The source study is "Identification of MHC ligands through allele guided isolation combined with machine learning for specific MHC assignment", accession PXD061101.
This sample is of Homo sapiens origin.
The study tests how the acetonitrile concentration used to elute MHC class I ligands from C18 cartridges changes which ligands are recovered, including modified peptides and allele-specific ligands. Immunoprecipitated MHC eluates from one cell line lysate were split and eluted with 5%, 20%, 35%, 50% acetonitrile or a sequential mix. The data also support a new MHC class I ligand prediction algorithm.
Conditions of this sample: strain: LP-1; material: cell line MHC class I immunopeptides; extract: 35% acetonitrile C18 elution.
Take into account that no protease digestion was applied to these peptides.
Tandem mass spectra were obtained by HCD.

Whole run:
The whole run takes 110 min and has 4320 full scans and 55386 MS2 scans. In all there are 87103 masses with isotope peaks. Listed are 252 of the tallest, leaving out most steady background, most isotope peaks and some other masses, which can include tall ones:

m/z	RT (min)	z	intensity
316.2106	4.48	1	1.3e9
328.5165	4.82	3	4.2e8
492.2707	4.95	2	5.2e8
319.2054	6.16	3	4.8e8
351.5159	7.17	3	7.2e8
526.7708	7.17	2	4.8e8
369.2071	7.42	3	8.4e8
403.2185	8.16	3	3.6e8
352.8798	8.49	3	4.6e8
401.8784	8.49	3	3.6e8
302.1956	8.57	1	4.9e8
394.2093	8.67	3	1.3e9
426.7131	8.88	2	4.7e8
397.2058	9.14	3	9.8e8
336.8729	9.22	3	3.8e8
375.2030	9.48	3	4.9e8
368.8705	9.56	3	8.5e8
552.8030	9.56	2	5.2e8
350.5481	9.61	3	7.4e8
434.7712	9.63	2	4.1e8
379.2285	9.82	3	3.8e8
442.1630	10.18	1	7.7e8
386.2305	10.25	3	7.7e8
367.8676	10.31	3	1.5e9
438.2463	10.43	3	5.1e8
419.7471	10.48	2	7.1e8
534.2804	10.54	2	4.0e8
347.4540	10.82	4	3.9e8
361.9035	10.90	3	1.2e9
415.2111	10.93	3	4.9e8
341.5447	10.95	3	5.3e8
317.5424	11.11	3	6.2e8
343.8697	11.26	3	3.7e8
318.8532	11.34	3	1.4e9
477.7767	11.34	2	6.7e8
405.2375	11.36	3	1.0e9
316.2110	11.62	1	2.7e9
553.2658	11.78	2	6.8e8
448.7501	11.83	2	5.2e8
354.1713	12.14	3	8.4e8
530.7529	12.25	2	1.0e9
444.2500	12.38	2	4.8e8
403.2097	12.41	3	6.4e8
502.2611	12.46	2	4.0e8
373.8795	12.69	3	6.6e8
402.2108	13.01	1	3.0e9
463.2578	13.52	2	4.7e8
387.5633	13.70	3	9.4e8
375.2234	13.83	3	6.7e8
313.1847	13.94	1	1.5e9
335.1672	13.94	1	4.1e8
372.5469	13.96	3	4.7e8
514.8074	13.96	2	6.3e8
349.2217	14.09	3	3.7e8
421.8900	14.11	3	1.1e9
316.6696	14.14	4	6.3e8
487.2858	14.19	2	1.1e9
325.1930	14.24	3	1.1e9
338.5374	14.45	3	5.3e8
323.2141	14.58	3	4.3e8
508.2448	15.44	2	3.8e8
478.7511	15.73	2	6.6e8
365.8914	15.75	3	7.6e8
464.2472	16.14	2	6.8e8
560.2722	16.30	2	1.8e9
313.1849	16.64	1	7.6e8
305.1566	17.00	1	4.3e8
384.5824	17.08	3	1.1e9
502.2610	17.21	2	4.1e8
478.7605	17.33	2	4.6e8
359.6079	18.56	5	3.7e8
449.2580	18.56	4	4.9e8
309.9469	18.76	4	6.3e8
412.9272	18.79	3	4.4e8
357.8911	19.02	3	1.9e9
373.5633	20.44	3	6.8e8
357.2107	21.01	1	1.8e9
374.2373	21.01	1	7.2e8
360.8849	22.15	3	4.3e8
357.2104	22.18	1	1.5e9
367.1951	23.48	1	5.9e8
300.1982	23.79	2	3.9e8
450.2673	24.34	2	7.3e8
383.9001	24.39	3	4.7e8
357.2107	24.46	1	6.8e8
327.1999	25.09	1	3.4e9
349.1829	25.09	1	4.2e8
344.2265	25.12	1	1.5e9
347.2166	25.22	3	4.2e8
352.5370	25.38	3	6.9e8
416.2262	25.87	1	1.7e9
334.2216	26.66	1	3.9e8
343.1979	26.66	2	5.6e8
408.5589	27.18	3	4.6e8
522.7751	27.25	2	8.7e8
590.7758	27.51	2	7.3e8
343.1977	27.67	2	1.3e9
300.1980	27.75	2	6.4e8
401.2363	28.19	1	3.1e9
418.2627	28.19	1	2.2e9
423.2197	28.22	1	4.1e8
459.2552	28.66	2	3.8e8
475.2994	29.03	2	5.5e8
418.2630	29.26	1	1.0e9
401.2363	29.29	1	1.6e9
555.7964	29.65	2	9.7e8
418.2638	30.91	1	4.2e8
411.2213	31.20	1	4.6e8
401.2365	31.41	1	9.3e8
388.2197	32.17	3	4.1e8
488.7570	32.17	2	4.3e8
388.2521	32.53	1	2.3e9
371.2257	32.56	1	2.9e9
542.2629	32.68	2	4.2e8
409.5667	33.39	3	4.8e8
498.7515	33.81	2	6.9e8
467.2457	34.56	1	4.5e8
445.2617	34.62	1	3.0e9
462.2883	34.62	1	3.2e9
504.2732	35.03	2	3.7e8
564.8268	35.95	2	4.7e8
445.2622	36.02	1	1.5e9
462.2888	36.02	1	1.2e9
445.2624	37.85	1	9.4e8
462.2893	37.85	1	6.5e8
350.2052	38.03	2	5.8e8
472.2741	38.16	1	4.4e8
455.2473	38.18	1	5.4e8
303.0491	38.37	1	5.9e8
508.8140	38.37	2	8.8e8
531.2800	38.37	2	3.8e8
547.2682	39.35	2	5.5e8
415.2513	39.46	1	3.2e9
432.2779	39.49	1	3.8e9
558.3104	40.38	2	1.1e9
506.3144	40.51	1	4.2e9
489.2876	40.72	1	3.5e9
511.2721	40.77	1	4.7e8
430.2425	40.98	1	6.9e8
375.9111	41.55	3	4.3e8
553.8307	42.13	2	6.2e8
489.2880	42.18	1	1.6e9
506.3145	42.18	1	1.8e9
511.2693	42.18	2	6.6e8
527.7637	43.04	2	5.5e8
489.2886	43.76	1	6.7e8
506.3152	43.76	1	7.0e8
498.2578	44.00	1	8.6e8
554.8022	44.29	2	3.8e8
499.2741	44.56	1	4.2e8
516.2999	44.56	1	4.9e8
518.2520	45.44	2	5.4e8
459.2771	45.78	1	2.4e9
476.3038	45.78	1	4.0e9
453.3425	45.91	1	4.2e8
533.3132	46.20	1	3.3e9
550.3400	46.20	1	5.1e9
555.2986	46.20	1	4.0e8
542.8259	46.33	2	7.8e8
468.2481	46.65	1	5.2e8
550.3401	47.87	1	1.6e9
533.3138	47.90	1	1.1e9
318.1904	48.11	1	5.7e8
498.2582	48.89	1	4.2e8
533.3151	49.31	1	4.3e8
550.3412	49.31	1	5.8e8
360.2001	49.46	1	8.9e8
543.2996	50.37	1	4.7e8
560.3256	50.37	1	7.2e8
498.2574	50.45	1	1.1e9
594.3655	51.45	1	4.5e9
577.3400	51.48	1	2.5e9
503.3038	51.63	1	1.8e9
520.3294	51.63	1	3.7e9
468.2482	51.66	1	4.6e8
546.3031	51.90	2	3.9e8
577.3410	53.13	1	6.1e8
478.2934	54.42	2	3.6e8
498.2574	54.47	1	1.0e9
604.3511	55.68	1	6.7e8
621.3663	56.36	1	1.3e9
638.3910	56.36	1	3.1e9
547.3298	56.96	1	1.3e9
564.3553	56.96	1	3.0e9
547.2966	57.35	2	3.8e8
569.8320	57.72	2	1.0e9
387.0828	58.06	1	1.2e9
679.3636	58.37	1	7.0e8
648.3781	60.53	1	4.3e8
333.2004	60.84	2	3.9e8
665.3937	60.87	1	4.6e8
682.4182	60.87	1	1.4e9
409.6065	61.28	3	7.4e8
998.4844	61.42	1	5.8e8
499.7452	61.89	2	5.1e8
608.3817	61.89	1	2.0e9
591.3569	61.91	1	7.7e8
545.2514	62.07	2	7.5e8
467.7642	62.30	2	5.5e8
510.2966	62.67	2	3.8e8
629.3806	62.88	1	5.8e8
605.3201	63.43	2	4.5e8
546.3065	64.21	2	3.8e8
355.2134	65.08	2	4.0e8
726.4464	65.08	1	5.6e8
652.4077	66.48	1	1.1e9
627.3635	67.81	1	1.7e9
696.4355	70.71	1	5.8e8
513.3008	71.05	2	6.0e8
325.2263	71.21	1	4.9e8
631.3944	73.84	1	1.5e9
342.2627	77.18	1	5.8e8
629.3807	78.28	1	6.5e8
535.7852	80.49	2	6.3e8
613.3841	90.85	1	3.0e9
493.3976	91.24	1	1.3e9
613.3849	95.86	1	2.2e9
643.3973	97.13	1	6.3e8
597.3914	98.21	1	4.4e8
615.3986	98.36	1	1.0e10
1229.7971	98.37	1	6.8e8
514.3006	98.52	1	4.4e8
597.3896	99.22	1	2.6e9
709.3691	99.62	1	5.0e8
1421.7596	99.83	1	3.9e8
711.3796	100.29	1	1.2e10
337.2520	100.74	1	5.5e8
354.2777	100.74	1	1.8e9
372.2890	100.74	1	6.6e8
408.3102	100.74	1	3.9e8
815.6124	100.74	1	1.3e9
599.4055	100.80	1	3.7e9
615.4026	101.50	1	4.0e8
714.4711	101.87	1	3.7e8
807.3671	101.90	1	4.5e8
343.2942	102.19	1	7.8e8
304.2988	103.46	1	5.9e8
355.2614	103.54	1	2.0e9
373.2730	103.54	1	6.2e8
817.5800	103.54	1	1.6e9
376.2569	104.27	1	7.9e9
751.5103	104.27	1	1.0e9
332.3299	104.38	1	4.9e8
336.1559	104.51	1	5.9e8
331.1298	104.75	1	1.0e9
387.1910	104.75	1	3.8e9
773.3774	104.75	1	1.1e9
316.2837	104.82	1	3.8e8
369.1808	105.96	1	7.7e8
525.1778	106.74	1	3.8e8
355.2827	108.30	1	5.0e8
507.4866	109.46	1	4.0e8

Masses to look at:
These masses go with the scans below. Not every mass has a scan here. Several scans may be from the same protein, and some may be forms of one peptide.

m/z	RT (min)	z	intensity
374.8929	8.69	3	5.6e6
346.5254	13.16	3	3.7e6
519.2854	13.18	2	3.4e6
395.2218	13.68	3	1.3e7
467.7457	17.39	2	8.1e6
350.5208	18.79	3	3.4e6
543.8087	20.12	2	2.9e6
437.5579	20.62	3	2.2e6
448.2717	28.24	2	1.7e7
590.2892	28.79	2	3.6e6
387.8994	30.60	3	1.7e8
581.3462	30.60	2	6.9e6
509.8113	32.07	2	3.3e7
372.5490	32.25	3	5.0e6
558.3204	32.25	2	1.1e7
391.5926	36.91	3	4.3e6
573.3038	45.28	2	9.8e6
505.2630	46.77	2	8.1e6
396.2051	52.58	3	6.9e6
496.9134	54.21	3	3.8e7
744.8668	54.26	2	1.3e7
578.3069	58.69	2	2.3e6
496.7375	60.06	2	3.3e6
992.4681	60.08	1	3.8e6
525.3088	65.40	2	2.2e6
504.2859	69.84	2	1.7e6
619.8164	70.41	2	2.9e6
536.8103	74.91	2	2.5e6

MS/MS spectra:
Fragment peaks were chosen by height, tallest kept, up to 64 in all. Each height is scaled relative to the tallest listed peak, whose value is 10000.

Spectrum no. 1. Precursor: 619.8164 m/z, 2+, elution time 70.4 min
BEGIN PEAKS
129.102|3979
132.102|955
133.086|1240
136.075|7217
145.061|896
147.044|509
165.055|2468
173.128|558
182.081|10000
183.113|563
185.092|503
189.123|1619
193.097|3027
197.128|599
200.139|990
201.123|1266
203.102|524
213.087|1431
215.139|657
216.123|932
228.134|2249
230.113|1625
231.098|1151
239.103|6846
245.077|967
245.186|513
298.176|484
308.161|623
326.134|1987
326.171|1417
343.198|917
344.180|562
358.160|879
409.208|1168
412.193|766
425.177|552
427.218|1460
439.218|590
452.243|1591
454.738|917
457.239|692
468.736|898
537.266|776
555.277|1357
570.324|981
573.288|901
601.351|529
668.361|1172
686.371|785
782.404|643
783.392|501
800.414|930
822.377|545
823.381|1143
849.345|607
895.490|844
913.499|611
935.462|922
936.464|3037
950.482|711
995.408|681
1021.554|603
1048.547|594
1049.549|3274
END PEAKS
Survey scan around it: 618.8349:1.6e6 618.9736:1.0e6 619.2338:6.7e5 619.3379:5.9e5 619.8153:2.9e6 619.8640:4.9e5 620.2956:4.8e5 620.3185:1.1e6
Peptide: ETITQLNLSGY - 0.99
Protein: S-phase kinase-associated protein 2 (SKP2, Q13309)
Assignments: 182.081 (y1), 239.103 (y2), 326.134 (y3), 439.218 (y4), 231.098 (b2), 344.180 (b3), 573.288 (b5), 686.371 (b6), 800.414 (b7), 913.499 (b8), 213.087 (b2-H2O), 326.171 (b3-H2O), 427.218 (b4-H2O), 555.277 (b5-H2O), 668.361 (b6-H2O), 782.404 (b7-H2O), 783.392 (b7-NH3), 895.490 (b8-H2O), 203.102 (a2), 145.061 (int(SG)), 173.128 (int(LS-CO)), 183.113 (int(LS-H2O)), 197.128 (int(TI-H2O)), 200.139 (int(LN-CO)), 201.123 (int(LS)), 215.139 (int(TI)), 228.134 (int(LN)), 230.113 (int(TQ)), 343.198 (int(ITQ)), 457.239 (int(TQLN)), 136.075 (imm. Y)

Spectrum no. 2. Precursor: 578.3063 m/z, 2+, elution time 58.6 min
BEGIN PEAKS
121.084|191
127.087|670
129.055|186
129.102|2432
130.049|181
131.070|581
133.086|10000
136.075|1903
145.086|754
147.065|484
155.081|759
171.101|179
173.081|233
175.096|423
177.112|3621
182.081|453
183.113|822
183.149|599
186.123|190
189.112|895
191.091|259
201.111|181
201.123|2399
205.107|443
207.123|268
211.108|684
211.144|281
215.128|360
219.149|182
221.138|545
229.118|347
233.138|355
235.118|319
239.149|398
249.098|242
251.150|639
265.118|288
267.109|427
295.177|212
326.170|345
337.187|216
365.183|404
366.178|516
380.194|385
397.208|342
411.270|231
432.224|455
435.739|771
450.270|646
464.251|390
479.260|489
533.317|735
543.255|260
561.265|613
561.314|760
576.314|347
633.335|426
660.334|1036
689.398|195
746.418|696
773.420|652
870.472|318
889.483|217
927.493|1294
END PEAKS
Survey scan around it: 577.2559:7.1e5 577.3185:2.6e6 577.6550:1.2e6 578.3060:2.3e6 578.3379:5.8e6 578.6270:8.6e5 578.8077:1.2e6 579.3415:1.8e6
Peptide: EVGPLVEHIY - 0.99
Protein: Integrin alpha-8 (ITGA8, P53708)
Assignments: 182.081 (y1), 432.224 (y3), 561.265 (y4), 660.334 (y5), 773.420 (y6), 870.472 (y7), 435.739 (y7²⁺), 927.493 (y8), 464.251 (y8²⁺), 229.118 (b2), 543.255 (y4-H2O), 211.108 (b2-H2O), 365.183 (b4-H2O), 201.123 (a2), 366.178 (int(VEH)), 380.194 (int(EHI)), 479.260 (int(LVEH)), 576.314 (int(PLVEH)), 689.398 (int(PLVEHI)), 136.075 (imm. Y)

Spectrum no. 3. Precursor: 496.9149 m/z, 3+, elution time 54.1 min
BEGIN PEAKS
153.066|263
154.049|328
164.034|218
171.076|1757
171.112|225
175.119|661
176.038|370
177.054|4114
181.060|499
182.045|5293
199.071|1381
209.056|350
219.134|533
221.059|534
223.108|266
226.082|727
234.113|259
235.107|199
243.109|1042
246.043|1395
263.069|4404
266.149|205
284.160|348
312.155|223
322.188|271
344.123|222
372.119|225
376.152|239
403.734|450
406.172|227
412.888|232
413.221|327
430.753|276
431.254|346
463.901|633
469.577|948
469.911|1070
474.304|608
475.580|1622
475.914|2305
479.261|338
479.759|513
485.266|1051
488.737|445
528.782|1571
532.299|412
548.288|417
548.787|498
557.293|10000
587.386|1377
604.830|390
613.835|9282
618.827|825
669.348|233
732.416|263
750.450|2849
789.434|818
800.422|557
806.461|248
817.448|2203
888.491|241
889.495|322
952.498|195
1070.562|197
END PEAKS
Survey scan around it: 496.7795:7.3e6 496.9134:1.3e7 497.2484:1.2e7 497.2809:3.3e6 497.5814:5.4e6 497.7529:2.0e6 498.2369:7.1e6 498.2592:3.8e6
Peptide: DM[+15.9949]LGSYGSLARFR - 0.99
Protein: Proteasome subunit beta type-4 (PSMB4, P28070)
Assignments: 175.119 (y1), 322.188 (y2), 806.461 (y7), 403.734 (y7²⁺), 485.266 (y8²⁺), 528.782 (y9²⁺), 557.293 (y10²⁺), 613.835 (y11²⁺), 263.069 (b2), 376.152 (b3), 532.299 (y4-NH3), 732.416 (y6-NH3), 789.434 (y7-NH3), 952.498 (y8-NH3), 548.288 (y10-H2O²⁺), 604.830 (y11-H2O²⁺), 199.071 (b2-CH4SO), 312.155 (b3-CH4SO), 475.580 (p-CH4SO³⁺), 171.112 (int(LG)), 475.914 (p-CH4SO³⁺ iso1), 548.787 (y10-H2O²⁺ iso1)
Probable second peptide in the scan: NQYLRVSL, charge 2, m/z 496.78; its peaks: 219.134 (y2), 243.109 (b2), 406.172 (b3), 474.304 (y4), 587.386 (y5), 750.450 (y6)

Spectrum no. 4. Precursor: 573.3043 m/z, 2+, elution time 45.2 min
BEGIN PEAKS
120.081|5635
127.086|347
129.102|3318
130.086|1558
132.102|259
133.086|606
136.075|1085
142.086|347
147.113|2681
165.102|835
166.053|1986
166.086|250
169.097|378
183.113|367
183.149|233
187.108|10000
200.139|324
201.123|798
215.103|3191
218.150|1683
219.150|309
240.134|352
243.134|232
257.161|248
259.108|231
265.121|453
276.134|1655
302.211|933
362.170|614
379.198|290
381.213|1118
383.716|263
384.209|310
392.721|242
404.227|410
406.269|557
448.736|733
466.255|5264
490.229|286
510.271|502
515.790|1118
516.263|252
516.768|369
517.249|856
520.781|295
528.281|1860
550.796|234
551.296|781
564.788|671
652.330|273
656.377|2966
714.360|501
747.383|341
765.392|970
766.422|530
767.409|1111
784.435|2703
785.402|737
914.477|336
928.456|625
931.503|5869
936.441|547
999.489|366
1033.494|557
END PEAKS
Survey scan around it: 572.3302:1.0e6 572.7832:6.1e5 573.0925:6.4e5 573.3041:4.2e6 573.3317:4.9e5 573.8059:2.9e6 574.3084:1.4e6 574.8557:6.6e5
Peptide: DVFQKFYAK - 0.99
Protein: Cullin-1 (CUL1, Q13616)
Assignments: 147.113 (y1), 218.150 (y2), 381.213 (y3), 528.281 (y4), 656.377 (y5), 784.435 (y6), 392.721 (y6²⁺), 931.503 (y7), 466.255 (y7²⁺), 515.790 (y8²⁺), 215.103 (b2), 362.170 (b3), 490.229 (b4), 765.392 (b6), 928.456 (b7), 999.489 (b8), 129.102 (y1-H2O), 130.086 (y1-NH3), 200.139 (y2-H2O), 201.123 (y2-NH3), 510.271 (y4-H2O), 767.409 (y6-NH3), 384.209 (y6-NH3²⁺), 914.477 (y7-NH3), 747.383 (b6-H2O), 187.108 (a2), 564.788 (p-NH3²⁺), 257.161 (int(QK)), 276.134 (int(FQ)), 404.227 (int(FQK)), 551.296 (int(FQKF)), 120.081 (imm. F), 136.075 (imm. Y)

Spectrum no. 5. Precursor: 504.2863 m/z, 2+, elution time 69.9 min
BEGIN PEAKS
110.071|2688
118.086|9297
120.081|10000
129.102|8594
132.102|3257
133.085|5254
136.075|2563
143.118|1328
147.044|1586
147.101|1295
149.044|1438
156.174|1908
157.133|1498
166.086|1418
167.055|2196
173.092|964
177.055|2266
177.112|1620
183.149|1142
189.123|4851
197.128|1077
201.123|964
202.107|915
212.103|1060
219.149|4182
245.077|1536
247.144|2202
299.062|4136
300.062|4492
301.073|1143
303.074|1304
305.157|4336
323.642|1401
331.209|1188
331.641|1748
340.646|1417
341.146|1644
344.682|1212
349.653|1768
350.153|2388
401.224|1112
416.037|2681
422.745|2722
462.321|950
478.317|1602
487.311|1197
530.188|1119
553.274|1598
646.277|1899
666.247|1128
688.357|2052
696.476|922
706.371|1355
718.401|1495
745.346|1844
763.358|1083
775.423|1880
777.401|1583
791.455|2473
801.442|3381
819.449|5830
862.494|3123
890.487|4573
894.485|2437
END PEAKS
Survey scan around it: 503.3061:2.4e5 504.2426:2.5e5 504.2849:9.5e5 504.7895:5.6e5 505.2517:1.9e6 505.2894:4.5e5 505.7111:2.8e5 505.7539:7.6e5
Peptide: LPRFFGTAV - 0.98
Protein: RRP12-like protein (RRP12, Q5JTH9)
Assignments: 118.086 (y1), 189.123 (y2), 894.485 (y8), 718.401 (b6), 819.449 (b7), 890.487 (b8), 801.442 (b7-H2O), 401.224 (b7-H2O²⁺), 183.149 (a2), 791.455 (a7), 862.494 (a8), 706.371 (int(PRFFGT)), 120.081 (imm. F)

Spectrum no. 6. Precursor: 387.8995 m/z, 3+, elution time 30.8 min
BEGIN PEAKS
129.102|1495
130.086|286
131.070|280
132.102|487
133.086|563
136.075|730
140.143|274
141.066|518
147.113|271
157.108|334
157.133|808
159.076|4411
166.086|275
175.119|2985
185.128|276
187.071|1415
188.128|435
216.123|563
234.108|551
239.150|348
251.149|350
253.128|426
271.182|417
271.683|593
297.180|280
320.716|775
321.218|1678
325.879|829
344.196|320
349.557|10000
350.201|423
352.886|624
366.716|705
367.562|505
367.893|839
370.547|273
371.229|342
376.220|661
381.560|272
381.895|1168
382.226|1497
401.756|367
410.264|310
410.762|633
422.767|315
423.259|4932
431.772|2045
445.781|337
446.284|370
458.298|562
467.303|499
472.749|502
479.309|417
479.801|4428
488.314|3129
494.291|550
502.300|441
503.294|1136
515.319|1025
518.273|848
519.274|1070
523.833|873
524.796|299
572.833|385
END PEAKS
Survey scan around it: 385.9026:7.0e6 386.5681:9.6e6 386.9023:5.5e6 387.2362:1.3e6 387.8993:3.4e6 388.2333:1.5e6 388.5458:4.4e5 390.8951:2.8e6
Peptide: DAILRYVRR - 0.99
Protein: Large proline-rich protein BAG6 (BAG6, P46379)
Assignments: 175.119 (y1), 297.180 (y4²⁺), 431.772 (y6²⁺), 488.314 (y7²⁺), 325.879 (y7³⁺), 523.833 (y8²⁺), 349.557 (y8³⁺), 187.071 (b2), 494.291 (b8²⁺), 157.108 (y1-H2O), 366.716 (y5-NH3²⁺), 423.259 (y6-NH3²⁺), 479.801 (y7-NH3²⁺), 515.319 (y8-NH3²⁺), 159.076 (a2), 381.895 (p-H2O³⁺), 382.226 (p-NH3³⁺), 157.133 (int(AI-CO)), 185.128 (int(AI)), 136.075 (imm. Y)

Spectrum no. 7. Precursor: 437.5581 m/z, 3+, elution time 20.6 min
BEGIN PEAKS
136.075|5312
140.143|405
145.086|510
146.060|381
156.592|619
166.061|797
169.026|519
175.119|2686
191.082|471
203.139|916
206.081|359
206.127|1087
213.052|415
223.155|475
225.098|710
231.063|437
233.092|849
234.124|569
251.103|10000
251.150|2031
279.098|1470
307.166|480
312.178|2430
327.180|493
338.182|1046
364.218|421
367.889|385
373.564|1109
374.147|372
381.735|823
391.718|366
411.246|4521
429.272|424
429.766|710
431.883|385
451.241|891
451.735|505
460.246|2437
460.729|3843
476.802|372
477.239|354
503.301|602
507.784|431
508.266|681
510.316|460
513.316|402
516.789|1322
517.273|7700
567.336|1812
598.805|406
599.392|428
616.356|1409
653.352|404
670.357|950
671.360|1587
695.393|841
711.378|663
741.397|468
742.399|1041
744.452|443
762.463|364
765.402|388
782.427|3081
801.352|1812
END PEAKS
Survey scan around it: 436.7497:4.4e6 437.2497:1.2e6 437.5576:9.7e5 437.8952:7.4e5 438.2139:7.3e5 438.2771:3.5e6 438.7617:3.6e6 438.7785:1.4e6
Peptide: DYLHSQGVVHR - 0.99
Protein: Ribosomal protein S6 kinase alpha-2 (RPS6KA2, Q15349)
Assignments: 175.119 (y1), 312.178 (y2), 156.592 (y2²⁺), 411.246 (y3), 206.127 (y3²⁺), 510.316 (y4), 567.336 (y5), 695.393 (y6), 782.427 (y7), 391.718 (y7²⁺), 460.246 (y8²⁺), 307.166 (y8³⁺), 516.789 (y9²⁺), 279.098 (b2), 801.352 (b7), 765.402 (y7-NH3), 451.241 (y8-H2O²⁺), 451.735 (y8-NH3²⁺), 507.784 (y9-H2O²⁺), 251.103 (a2), 431.883 (p-NH3³⁺), 223.155 (int(LH-CO)), 225.098 (int(HS)), 251.150 (int(LH)), 338.182 (int(LHS)), 136.075 (imm. Y)

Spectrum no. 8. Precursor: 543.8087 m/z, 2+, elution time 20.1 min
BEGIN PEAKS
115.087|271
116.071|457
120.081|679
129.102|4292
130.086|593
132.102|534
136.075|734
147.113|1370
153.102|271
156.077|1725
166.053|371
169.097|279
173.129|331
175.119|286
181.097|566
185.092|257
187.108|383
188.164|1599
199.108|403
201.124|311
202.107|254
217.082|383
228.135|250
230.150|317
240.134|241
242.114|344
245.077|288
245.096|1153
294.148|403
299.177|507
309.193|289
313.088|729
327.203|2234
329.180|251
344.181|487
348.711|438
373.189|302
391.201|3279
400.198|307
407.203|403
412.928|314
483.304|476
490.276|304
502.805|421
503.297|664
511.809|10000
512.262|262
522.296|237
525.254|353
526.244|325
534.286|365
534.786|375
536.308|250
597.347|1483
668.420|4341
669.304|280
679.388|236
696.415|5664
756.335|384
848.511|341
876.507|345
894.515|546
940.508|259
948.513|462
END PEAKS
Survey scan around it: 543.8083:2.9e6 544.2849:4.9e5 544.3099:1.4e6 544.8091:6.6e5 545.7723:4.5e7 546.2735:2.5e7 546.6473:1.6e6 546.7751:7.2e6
Peptide: RVNINVPM[+15.9949]K - 0.99
Protein: Cullin-1 (CUL1, Q13616)
Assignments: 147.113 (y1), 294.148 (y2), 391.201 (y3), 483.304 (b4), 597.347 (b5), 299.177 (b5²⁺), 696.415 (b6), 348.711 (b6²⁺), 940.508 (b8), 129.102 (y1-H2O), 130.086 (y1-NH3), 230.150 (y2-CH4SO), 327.203 (y3-CH4SO), 373.189 (y3-H2O), 679.388 (b6-NH3), 876.507 (b8-CH4SO), 668.420 (a6), 511.809 (p-CH4SO²⁺)

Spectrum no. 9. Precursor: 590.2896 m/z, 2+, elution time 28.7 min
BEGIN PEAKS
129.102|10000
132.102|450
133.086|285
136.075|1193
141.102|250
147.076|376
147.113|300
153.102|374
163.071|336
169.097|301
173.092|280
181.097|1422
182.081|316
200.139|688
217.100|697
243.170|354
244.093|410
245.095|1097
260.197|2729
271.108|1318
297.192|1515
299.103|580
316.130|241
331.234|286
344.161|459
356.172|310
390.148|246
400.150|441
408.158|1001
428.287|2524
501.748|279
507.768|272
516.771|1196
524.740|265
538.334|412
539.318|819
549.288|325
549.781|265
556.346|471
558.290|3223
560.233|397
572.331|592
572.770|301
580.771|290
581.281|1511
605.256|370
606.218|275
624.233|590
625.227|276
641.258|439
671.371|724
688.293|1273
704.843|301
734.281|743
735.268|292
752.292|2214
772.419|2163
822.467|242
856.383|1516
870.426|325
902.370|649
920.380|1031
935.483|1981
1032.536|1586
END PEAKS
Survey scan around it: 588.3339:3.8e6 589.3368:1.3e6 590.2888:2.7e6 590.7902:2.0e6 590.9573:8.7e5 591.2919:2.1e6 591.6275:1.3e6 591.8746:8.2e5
Peptide: M[+15.9949]PYTDQPAKL - 0.99
Protein: Integrin alpha-8 (ITGA8, P53708)
Assignments: 132.102 (y1), 260.197 (y2), 331.234 (y3), 428.287 (y4), 556.346 (y5), 671.371 (y6), 772.419 (y7), 935.483 (y8), 1032.536 (y9), 516.771 (y9²⁺), 245.095 (b2), 408.158 (b3), 624.233 (b5), 752.292 (b6), 920.380 (b8), 524.740 (b9²⁺), 243.170 (y2-NH3), 539.318 (y5-NH3), 507.768 (y9-H2O²⁺), 181.097 (b2-CH4SO), 344.161 (b3-CH4SO), 390.148 (b3-H2O), 560.233 (b5-CH4SO), 606.218 (b5-H2O), 688.293 (b6-CH4SO), 734.281 (b6-H2O), 735.268 (b6-NH3), 856.383 (b8-CH4SO), 902.370 (b8-H2O), 217.100 (a2), 558.290 (p-CH4SO²⁺), 581.281 (p-H2O²⁺), 141.102 (int(PA-CO)), 169.097 (int(PA)), 200.139 (int(AK)), 244.093 (int(DQ)), 297.192 (int(PAK)), 605.256 (int(PYTDQ)), 136.075 (imm. Y)

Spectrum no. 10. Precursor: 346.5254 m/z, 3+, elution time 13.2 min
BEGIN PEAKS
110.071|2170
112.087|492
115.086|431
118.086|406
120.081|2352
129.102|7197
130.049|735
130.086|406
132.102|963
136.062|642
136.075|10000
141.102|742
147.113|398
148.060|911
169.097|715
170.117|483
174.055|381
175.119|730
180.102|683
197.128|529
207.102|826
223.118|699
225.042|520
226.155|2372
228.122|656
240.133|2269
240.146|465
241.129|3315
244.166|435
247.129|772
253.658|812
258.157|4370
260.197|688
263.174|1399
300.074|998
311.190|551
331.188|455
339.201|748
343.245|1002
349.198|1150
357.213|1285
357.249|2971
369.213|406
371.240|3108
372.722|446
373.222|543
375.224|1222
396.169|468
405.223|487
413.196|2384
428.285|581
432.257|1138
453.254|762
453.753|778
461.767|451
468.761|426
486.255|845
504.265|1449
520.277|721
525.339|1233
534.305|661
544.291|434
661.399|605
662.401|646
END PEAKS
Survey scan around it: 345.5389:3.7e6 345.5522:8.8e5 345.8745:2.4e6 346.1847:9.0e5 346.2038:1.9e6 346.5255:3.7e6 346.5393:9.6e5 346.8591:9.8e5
Peptide: TRIYEKVE - 0.99
Protein: Fatty acid-binding protein 5 (FABP5, Q01469)
Assignments: 148.060 (y1), 247.129 (y2), 375.224 (y3), 504.265 (y4), 468.761 (y7²⁺), 258.157 (b2), 371.240 (b3), 534.305 (b4), 130.049 (y1-H2O), 357.213 (y3-H2O), 486.255 (y4-H2O), 240.146 (b2-H2O), 241.129 (b2-NH3), 343.245 (a3), 520.277 (int(YEKV)), 112.087 (imm. R-NH3), 136.075 (imm. Y)
Probable second peptide in the scan: KM[+15.9949]HVPAPKL, charge 3, m/z 346.20; its peaks: 132.102 (y1), 260.197 (y2), 357.249 (y3), 413.196 (b3), 428.285 (y4), 525.339 (y5)

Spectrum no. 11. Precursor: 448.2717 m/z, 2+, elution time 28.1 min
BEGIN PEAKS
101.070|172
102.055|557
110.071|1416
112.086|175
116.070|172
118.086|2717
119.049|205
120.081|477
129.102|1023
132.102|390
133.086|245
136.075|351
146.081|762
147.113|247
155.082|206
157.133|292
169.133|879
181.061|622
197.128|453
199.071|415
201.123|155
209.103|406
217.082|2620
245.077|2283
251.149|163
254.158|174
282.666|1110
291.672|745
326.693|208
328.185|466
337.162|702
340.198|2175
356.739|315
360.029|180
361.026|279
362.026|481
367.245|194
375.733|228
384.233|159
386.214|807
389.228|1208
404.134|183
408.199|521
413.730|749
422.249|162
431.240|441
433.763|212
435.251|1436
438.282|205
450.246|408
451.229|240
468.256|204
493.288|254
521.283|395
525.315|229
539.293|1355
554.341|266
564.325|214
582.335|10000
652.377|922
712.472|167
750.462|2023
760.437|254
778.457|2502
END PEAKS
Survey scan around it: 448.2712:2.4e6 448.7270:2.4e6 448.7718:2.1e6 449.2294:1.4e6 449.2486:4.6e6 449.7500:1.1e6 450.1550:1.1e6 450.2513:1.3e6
Peptide: RPIASGPVV - 0.99
Protein: Retrotransposon-derived protein PEG10 (PEG10, Q86TG7)
Assignments: 118.086 (y1), 254.158 (b2), 367.245 (b3), 438.282 (b4), 525.315 (b5), 582.335 (b6), 291.672 (b6²⁺), 340.198 (b7²⁺), 778.457 (b8), 564.325 (b6-H2O), 282.666 (b6-H2O²⁺), 554.341 (a6), 750.462 (a8), 155.082 (int(GP)), 169.133 (int(PV-CO)), 197.128 (int(PV)), 112.086 (imm. R-NH3)

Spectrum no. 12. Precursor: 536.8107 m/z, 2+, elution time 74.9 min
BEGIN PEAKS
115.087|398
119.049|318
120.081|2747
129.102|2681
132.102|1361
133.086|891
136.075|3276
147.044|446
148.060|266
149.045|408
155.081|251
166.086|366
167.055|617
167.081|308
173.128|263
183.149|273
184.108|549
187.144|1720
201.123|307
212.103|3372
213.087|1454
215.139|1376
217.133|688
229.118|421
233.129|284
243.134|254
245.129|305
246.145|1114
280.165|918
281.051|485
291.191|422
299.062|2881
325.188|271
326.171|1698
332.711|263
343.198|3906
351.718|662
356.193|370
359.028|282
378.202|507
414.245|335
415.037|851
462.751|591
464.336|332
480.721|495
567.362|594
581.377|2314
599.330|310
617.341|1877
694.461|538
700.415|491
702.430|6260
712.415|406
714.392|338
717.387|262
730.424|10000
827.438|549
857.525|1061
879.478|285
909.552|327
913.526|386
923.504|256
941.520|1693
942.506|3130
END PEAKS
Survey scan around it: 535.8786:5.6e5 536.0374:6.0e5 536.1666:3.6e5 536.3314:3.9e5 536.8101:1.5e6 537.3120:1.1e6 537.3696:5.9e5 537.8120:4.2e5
Peptide: YPRLSIPNL - 0.99
Protein: Retrotransposon-derived protein PEG10 (PEG10, Q86TG7)
Assignments: 132.102 (y1), 246.145 (y2), 343.198 (y3), 909.552 (y8), 617.341 (b5), 730.424 (b6), 414.245 (b7²⁺), 941.520 (b8), 229.118 (y2-NH3), 325.188 (y3-H2O), 326.171 (y3-NH3), 599.330 (b5-H2O), 712.415 (b6-H2O), 923.504 (b8-H2O), 462.751 (b8-NH3²⁺), 233.129 (a2), 702.430 (a6), 913.526 (a8), 567.362 (int(PRLSI)), 136.075 (imm. Y)

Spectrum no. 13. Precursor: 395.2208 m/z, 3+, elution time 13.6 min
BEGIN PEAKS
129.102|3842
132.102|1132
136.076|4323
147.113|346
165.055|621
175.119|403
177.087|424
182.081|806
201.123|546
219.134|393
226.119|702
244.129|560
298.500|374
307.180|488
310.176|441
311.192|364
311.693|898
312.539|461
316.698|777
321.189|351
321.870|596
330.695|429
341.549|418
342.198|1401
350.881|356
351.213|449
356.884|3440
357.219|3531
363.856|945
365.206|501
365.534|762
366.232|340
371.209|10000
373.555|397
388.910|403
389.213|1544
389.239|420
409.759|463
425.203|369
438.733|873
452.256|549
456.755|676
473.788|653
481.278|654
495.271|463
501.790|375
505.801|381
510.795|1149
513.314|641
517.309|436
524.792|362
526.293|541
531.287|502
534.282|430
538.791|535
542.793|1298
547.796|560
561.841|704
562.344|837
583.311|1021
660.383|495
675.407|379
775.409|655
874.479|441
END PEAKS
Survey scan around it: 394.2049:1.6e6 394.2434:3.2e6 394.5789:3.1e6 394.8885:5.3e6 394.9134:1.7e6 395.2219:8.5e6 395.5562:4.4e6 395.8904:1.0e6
Peptide: VERKFVDKY - 0.99
Protein: Arf-GAP with coiled-coil, ANK repeat and PH domain-containing protein 2 (ACAP2, Q15057)
Assignments: 182.081 (y1), 310.176 (y2), 425.203 (y3), 542.793 (y8²⁺), 513.314 (b4), 660.383 (b5), 330.695 (b5²⁺), 874.479 (b7), 501.790 (b8²⁺), 534.282 (y8-NH3²⁺), 201.123 (a2), 136.076 (imm. Y)

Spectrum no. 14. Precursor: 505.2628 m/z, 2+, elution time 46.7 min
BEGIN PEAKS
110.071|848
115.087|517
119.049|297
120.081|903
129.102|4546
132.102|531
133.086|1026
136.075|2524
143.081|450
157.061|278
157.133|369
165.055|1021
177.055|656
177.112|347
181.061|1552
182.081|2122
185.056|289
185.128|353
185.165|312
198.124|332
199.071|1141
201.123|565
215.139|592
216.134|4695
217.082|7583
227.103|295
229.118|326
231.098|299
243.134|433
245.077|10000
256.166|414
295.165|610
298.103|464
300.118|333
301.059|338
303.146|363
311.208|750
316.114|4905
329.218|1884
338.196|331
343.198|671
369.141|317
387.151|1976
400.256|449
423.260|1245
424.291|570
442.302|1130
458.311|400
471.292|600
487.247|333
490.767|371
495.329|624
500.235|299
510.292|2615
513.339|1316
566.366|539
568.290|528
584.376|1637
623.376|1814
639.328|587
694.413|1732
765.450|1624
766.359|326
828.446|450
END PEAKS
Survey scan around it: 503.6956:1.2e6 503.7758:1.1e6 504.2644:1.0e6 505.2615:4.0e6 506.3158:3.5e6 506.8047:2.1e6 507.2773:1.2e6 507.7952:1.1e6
Peptide: DEAAISKLY - 0.99
Protein: RRP12-like protein (RRP12, Q5JTH9)
Assignments: 182.081 (y1), 295.165 (y2), 423.260 (y3), 510.292 (y4), 623.376 (y5), 694.413 (y6), 765.450 (y7), 245.077 (b2), 316.114 (b3), 387.151 (b4), 500.235 (b5), 828.446 (b8), 298.103 (b3-H2O), 369.141 (b4-H2O), 217.082 (a2), 115.087 (int(AA-CO)), 143.081 (int(AA)), 157.133 (int(AI-CO)), 185.128 (int(AI)), 198.124 (int(SK-H2O)), 201.123 (int(IS)), 216.134 (int(SK)), 256.166 (int(AAI)), 311.208 (int(ISK-H2O)), 329.218 (int(ISK)), 343.198 (int(AAIS)), 400.256 (int(AISK)), 442.302 (int(ISKL)), 136.075 (imm. Y)

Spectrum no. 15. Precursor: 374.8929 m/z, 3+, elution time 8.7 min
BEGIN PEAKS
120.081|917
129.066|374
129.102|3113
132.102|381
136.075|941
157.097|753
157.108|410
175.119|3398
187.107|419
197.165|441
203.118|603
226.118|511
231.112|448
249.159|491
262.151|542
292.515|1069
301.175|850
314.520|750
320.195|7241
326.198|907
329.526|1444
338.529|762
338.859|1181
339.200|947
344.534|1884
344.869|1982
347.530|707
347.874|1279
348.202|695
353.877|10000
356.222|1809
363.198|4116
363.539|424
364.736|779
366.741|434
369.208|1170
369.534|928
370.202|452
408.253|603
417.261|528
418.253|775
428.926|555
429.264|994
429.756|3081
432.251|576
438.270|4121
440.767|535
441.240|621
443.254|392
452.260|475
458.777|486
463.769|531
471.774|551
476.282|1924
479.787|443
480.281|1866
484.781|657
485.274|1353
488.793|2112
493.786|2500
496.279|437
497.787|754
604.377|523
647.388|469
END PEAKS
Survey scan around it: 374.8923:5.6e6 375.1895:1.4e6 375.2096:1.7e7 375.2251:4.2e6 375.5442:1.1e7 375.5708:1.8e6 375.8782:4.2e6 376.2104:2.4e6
Peptide: KLYNKITSR - 0.99
Protein: Polyribonucleotide 5'-hydroxyl-kinase Clp1 (CLP1, Q92989)
Assignments: 175.119 (y1), 262.151 (y2), 363.198 (y3), 476.282 (y4), 604.377 (y5), 441.240 (y7²⁺), 497.787 (y8²⁺), 647.388 (b5), 157.108 (y1-H2O), 136.075 (imm. Y)

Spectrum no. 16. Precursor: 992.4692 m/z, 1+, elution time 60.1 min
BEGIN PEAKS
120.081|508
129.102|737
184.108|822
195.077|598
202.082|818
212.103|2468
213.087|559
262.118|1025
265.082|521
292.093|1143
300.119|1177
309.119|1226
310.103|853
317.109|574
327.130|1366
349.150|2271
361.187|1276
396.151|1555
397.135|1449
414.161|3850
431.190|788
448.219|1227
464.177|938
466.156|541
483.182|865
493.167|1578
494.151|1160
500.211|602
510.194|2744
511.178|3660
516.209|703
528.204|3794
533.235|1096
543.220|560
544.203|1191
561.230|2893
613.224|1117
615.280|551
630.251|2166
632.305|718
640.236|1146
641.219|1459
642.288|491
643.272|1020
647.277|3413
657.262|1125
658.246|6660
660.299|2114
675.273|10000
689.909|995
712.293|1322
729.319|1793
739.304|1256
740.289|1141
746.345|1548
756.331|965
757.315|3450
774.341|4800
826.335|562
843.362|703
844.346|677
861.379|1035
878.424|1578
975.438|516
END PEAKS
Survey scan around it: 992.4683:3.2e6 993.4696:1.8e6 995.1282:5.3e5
Peptide: NPDSNFVSL - 0.99
Protein: Integrin alpha-8 (ITGA8, P53708)
Assignments: 878.424 (y8), 212.103 (b2), 327.130 (b3), 414.161 (b4), 528.204 (b5), 675.273 (b6), 774.341 (b7), 861.379 (b8), 396.151 (b4-H2O), 397.135 (b4-NH3), 510.194 (b5-H2O), 511.178 (b5-NH3), 657.262 (b6-H2O), 658.246 (b6-NH3), 756.331 (b7-H2O), 757.315 (b7-NH3), 843.362 (b8-H2O), 844.346 (b8-NH3), 184.108 (a2), 500.211 (a5), 647.277 (a6), 746.345 (a7), 975.438 (p-NH3), 202.082 (int(SN)), 213.087 (int(PD)), 262.118 (int(NF)), 300.119 (int(PDS)), 317.109 (int(DSN)), 349.150 (int(SNF)), 361.187 (int(NFV)), 448.219 (int(SNFV)), 464.177 (int(DSNF)), 561.230 (int(PDSNF)), 660.299 (int(PDSNFV)), 120.081 (imm. F)

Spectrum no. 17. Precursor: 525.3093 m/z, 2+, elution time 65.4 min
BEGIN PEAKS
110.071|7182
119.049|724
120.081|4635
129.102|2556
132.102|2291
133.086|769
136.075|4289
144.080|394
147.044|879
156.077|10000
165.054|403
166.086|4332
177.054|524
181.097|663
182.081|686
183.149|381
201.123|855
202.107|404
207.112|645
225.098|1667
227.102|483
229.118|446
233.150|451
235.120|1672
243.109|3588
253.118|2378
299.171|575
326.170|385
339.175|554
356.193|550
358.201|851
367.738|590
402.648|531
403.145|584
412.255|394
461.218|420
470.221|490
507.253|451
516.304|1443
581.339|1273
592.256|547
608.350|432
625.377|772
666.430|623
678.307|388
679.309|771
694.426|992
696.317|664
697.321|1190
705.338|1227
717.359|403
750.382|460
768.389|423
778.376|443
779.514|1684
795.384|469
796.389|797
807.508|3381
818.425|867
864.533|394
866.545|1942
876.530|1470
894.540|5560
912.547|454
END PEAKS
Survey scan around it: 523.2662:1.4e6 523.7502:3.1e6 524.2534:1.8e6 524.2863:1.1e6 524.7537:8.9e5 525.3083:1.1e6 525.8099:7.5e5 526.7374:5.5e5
Peptide: [-17.0265]-QTLVRILSH - 0.98
Protein: Interleukin enhancer-binding factor 2 (ILF2, Q12905)
Assignments: 156.077 (y1), 243.109 (y2), 356.193 (y3), 625.377 (y5), 326.170 (b3), 581.339 (b5), 694.426 (b6), 807.508 (b7), 894.540 (b8), 225.098 (y2-H2O), 608.350 (y5-NH3), 876.530 (b8-H2O), 666.430 (a6), 779.514 (a7), 866.545 (a8), 516.304 (p-H2O²⁺), 201.123 (int(LS)), 110.071 (imm. H)

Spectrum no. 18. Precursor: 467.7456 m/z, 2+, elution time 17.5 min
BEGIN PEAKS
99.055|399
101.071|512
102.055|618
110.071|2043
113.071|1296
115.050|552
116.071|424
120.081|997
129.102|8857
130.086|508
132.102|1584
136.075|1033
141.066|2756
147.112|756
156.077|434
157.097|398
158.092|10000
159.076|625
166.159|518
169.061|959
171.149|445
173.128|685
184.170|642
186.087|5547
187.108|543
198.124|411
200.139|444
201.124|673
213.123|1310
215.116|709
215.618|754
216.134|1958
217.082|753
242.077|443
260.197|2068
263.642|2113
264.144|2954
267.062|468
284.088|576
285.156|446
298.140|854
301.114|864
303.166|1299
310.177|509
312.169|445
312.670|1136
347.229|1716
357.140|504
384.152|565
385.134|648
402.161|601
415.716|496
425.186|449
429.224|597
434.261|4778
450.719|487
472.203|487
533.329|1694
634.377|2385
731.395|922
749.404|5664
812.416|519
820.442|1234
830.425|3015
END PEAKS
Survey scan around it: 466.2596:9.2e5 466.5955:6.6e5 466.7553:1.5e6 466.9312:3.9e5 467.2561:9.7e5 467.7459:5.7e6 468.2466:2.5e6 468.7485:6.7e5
Peptide: NADTVSSKL - 0.99
Protein: AP-2 complex subunit beta (AP2B1, P63010)
Assignments: 132.102 (y1), 260.197 (y2), 347.229 (y3), 434.261 (y4), 533.329 (y5), 634.377 (y6), 749.404 (y7), 820.442 (y8), 186.087 (b2), 301.114 (b3), 402.161 (b4), 731.395 (y7-H2O), 169.061 (b2-NH3), 284.088 (b3-NH3), 384.152 (b4-H2O), 385.134 (b4-NH3), 158.092 (a2), 173.128 (int(TV-CO)), 187.108 (int(VS)), 198.124 (int(SK-H2O)), 201.124 (int(TV)), 216.134 (int(SK)), 217.082 (int(DT)), 285.156 (int(SSK-H2O)), 303.166 (int(SSK))

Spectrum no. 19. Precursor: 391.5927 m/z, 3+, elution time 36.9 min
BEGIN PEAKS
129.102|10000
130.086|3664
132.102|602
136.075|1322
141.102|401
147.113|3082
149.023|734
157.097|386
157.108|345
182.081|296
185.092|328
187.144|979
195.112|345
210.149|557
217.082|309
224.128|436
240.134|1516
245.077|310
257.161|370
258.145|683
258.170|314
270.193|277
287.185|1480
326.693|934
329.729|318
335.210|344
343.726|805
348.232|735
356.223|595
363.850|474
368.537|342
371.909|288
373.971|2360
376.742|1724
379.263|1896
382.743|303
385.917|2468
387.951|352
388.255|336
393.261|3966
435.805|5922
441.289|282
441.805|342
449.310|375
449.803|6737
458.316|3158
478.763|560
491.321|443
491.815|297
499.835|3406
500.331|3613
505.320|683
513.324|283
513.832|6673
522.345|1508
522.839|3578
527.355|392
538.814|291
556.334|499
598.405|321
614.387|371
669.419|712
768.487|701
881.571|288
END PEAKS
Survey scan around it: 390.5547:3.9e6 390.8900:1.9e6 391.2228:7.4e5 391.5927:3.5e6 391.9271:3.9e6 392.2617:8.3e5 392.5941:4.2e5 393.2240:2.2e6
Peptide: RIFRLVLQK - 0.99
Protein: DNA-directed RNA polymerase III subunit RPC3 (POLR3C, Q9BUI4)
Assignments: 147.113 (y1), 388.255 (y3), 270.193 (b2), 287.185 (b4²⁺), 343.726 (b5²⁺), 393.261 (b6²⁺), 449.803 (b7²⁺), 513.832 (b8²⁺), 129.102 (y1-H2O), 130.086 (y1-NH3), 257.161 (y2-H2O), 258.145 (y2-NH3), 556.334 (b4-NH3), 669.419 (b5-NH3), 335.210 (b5-NH3²⁺), 768.487 (b6-NH3), 881.571 (b7-NH3), 441.289 (b7-NH3²⁺), 505.320 (b8-NH3²⁺), 385.917 (p-NH3³⁺)

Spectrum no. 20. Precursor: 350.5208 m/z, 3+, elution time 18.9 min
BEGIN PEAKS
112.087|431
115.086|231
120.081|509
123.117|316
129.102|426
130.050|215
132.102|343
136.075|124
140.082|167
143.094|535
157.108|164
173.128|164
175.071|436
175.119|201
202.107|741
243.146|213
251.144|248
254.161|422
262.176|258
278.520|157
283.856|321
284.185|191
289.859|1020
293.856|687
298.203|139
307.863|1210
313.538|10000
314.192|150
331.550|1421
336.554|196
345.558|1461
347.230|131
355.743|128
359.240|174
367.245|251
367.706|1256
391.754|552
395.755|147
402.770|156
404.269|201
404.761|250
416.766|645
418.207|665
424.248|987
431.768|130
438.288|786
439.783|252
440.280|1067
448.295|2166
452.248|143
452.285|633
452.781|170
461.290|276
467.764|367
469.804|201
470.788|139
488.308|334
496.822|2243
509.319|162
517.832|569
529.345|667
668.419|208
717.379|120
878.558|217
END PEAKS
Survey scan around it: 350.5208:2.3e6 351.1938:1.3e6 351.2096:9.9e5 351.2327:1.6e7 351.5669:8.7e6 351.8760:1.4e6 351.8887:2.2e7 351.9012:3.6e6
Peptide: DSLARGFQR - 0.85
Protein: Folliculin (FLCN, Q8NFG4)
Assignments: 175.119 (y1), 367.706 (y6²⁺), 424.248 (y7²⁺), 467.764 (y8²⁺), 157.108 (y1-H2O), 717.379 (y6-NH3), 175.071 (a2), 112.087 (imm. R-NH3), 120.081 (imm. F)

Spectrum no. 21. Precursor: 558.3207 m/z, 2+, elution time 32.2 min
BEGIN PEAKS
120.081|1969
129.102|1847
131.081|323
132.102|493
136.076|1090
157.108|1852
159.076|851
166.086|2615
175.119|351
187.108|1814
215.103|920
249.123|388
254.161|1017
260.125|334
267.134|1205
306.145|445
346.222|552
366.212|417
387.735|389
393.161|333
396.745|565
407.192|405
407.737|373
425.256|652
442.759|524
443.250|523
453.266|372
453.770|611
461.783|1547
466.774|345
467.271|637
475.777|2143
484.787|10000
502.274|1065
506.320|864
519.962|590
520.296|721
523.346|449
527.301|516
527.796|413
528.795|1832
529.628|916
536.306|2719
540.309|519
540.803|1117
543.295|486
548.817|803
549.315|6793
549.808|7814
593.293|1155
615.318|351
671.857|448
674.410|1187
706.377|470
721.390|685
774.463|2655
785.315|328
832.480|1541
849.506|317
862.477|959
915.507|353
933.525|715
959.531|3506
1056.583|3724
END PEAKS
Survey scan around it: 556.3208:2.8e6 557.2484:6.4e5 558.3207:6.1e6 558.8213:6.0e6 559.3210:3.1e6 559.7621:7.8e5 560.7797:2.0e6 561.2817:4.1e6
Peptide: RPRLPATGTF - 0.99
Protein: Period circadian protein homolog 1 (PER1, O15534)
Assignments: 166.086 (y1), 267.134 (y2), 593.293 (y6), 706.377 (y7), 862.477 (y8), 959.531 (y9), 254.161 (b2), 523.346 (b4), 346.222 (b6²⁺), 396.745 (b7²⁺), 849.506 (b8), 425.256 (b8²⁺), 475.777 (b9²⁺), 249.123 (y2-H2O), 306.145 (y3-H2O), 407.192 (y4-H2O), 506.320 (b4-NH3), 674.410 (b6-NH3), 832.480 (b8-NH3), 933.525 (b9-NH3), 466.774 (b9-H2O²⁺), 467.271 (b9-NH3²⁺), 549.315 (p-H2O²⁺), 549.808 (p-NH3²⁺), 131.081 (int(TG-CO)), 159.076 (int(TG)), 260.125 (int(TGT)), 120.081 (imm. F)

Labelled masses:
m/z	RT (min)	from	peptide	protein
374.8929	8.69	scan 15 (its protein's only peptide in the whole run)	KLYNKITSR	CLP1 (rests on one peptide)
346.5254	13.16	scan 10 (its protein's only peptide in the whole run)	TRIYEKVE	FABP5 (rests on one peptide)
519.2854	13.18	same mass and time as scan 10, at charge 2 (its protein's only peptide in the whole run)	TRIYEKVE	FABP5 (rests on one peptide)
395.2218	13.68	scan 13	VERKFVDKY	ACAP2
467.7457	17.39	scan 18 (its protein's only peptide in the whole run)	NADTVSSKL	AP2B1 (rests on one peptide)
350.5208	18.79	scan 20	DSLARGFQR	FLCN
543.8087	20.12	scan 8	RVNINVPM[+15.9949]K	CUL1
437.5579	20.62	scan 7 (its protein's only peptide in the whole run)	DYLHSQGVVHR	RPS6KA2 (rests on one peptide)
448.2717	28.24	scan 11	RPIASGPVV	PEG10
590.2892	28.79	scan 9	M[+15.9949]PYTDQPAKL	ITGA8
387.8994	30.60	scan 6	DAILRYVRR	BAG6
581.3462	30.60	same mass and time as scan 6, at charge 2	DAILRYVRR	BAG6
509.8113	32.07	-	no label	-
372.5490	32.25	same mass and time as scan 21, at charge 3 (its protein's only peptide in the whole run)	RPRLPATGTF	PER1 (rests on one peptide)
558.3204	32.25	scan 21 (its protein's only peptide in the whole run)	RPRLPATGTF	PER1 (rests on one peptide)
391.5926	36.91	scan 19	RIFRLVLQK	POLR3C
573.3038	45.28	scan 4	DVFQKFYAK	CUL1
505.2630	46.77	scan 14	DEAAISKLY	RRP12
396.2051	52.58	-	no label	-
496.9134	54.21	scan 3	DM[+15.9949]LGSYGSLARFR	PSMB4
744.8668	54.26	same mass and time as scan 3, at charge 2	DM[+15.9949]LGSYGSLARFR	PSMB4
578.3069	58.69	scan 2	EVGPLVEHIY	ITGA8
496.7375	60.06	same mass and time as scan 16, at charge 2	NPDSNFVSL	ITGA8
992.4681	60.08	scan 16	NPDSNFVSL	ITGA8
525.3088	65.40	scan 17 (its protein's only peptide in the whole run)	[-17.0265]-QTLVRILSH	ILF2 (rests on one peptide)
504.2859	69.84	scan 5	LPRFFGTAV	RRP12
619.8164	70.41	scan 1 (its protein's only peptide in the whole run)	ETITQLNLSGY	SKP2 (rests on one peptide)
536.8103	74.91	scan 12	YPRLSIPNL	PEG10

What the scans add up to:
- Scans 2, 9 and 16: 3 peptides of Integrin alpha-8 (ITGA8, P53708). These scans cover residues 769-777, 816-825 and 979-988 of its 1063 residues.
- Scans 4 and 8: 2 peptides of Cullin-1 (CUL1, Q13616). These scans cover residues 460-468 and 681-689 of its 776 residues.
- Scans 5 and 14: 2 peptides of RRP12-like protein (RRP12, Q5JTH9). These scans cover residues 413-421 and 765-773 of its 1297 residues.
- Scans 11 and 12: 2 peptides of Retrotransposon-derived protein PEG10 (PEG10, Q86TG7). These scans cover residues 405-413 and 609-617 of its 708 residues.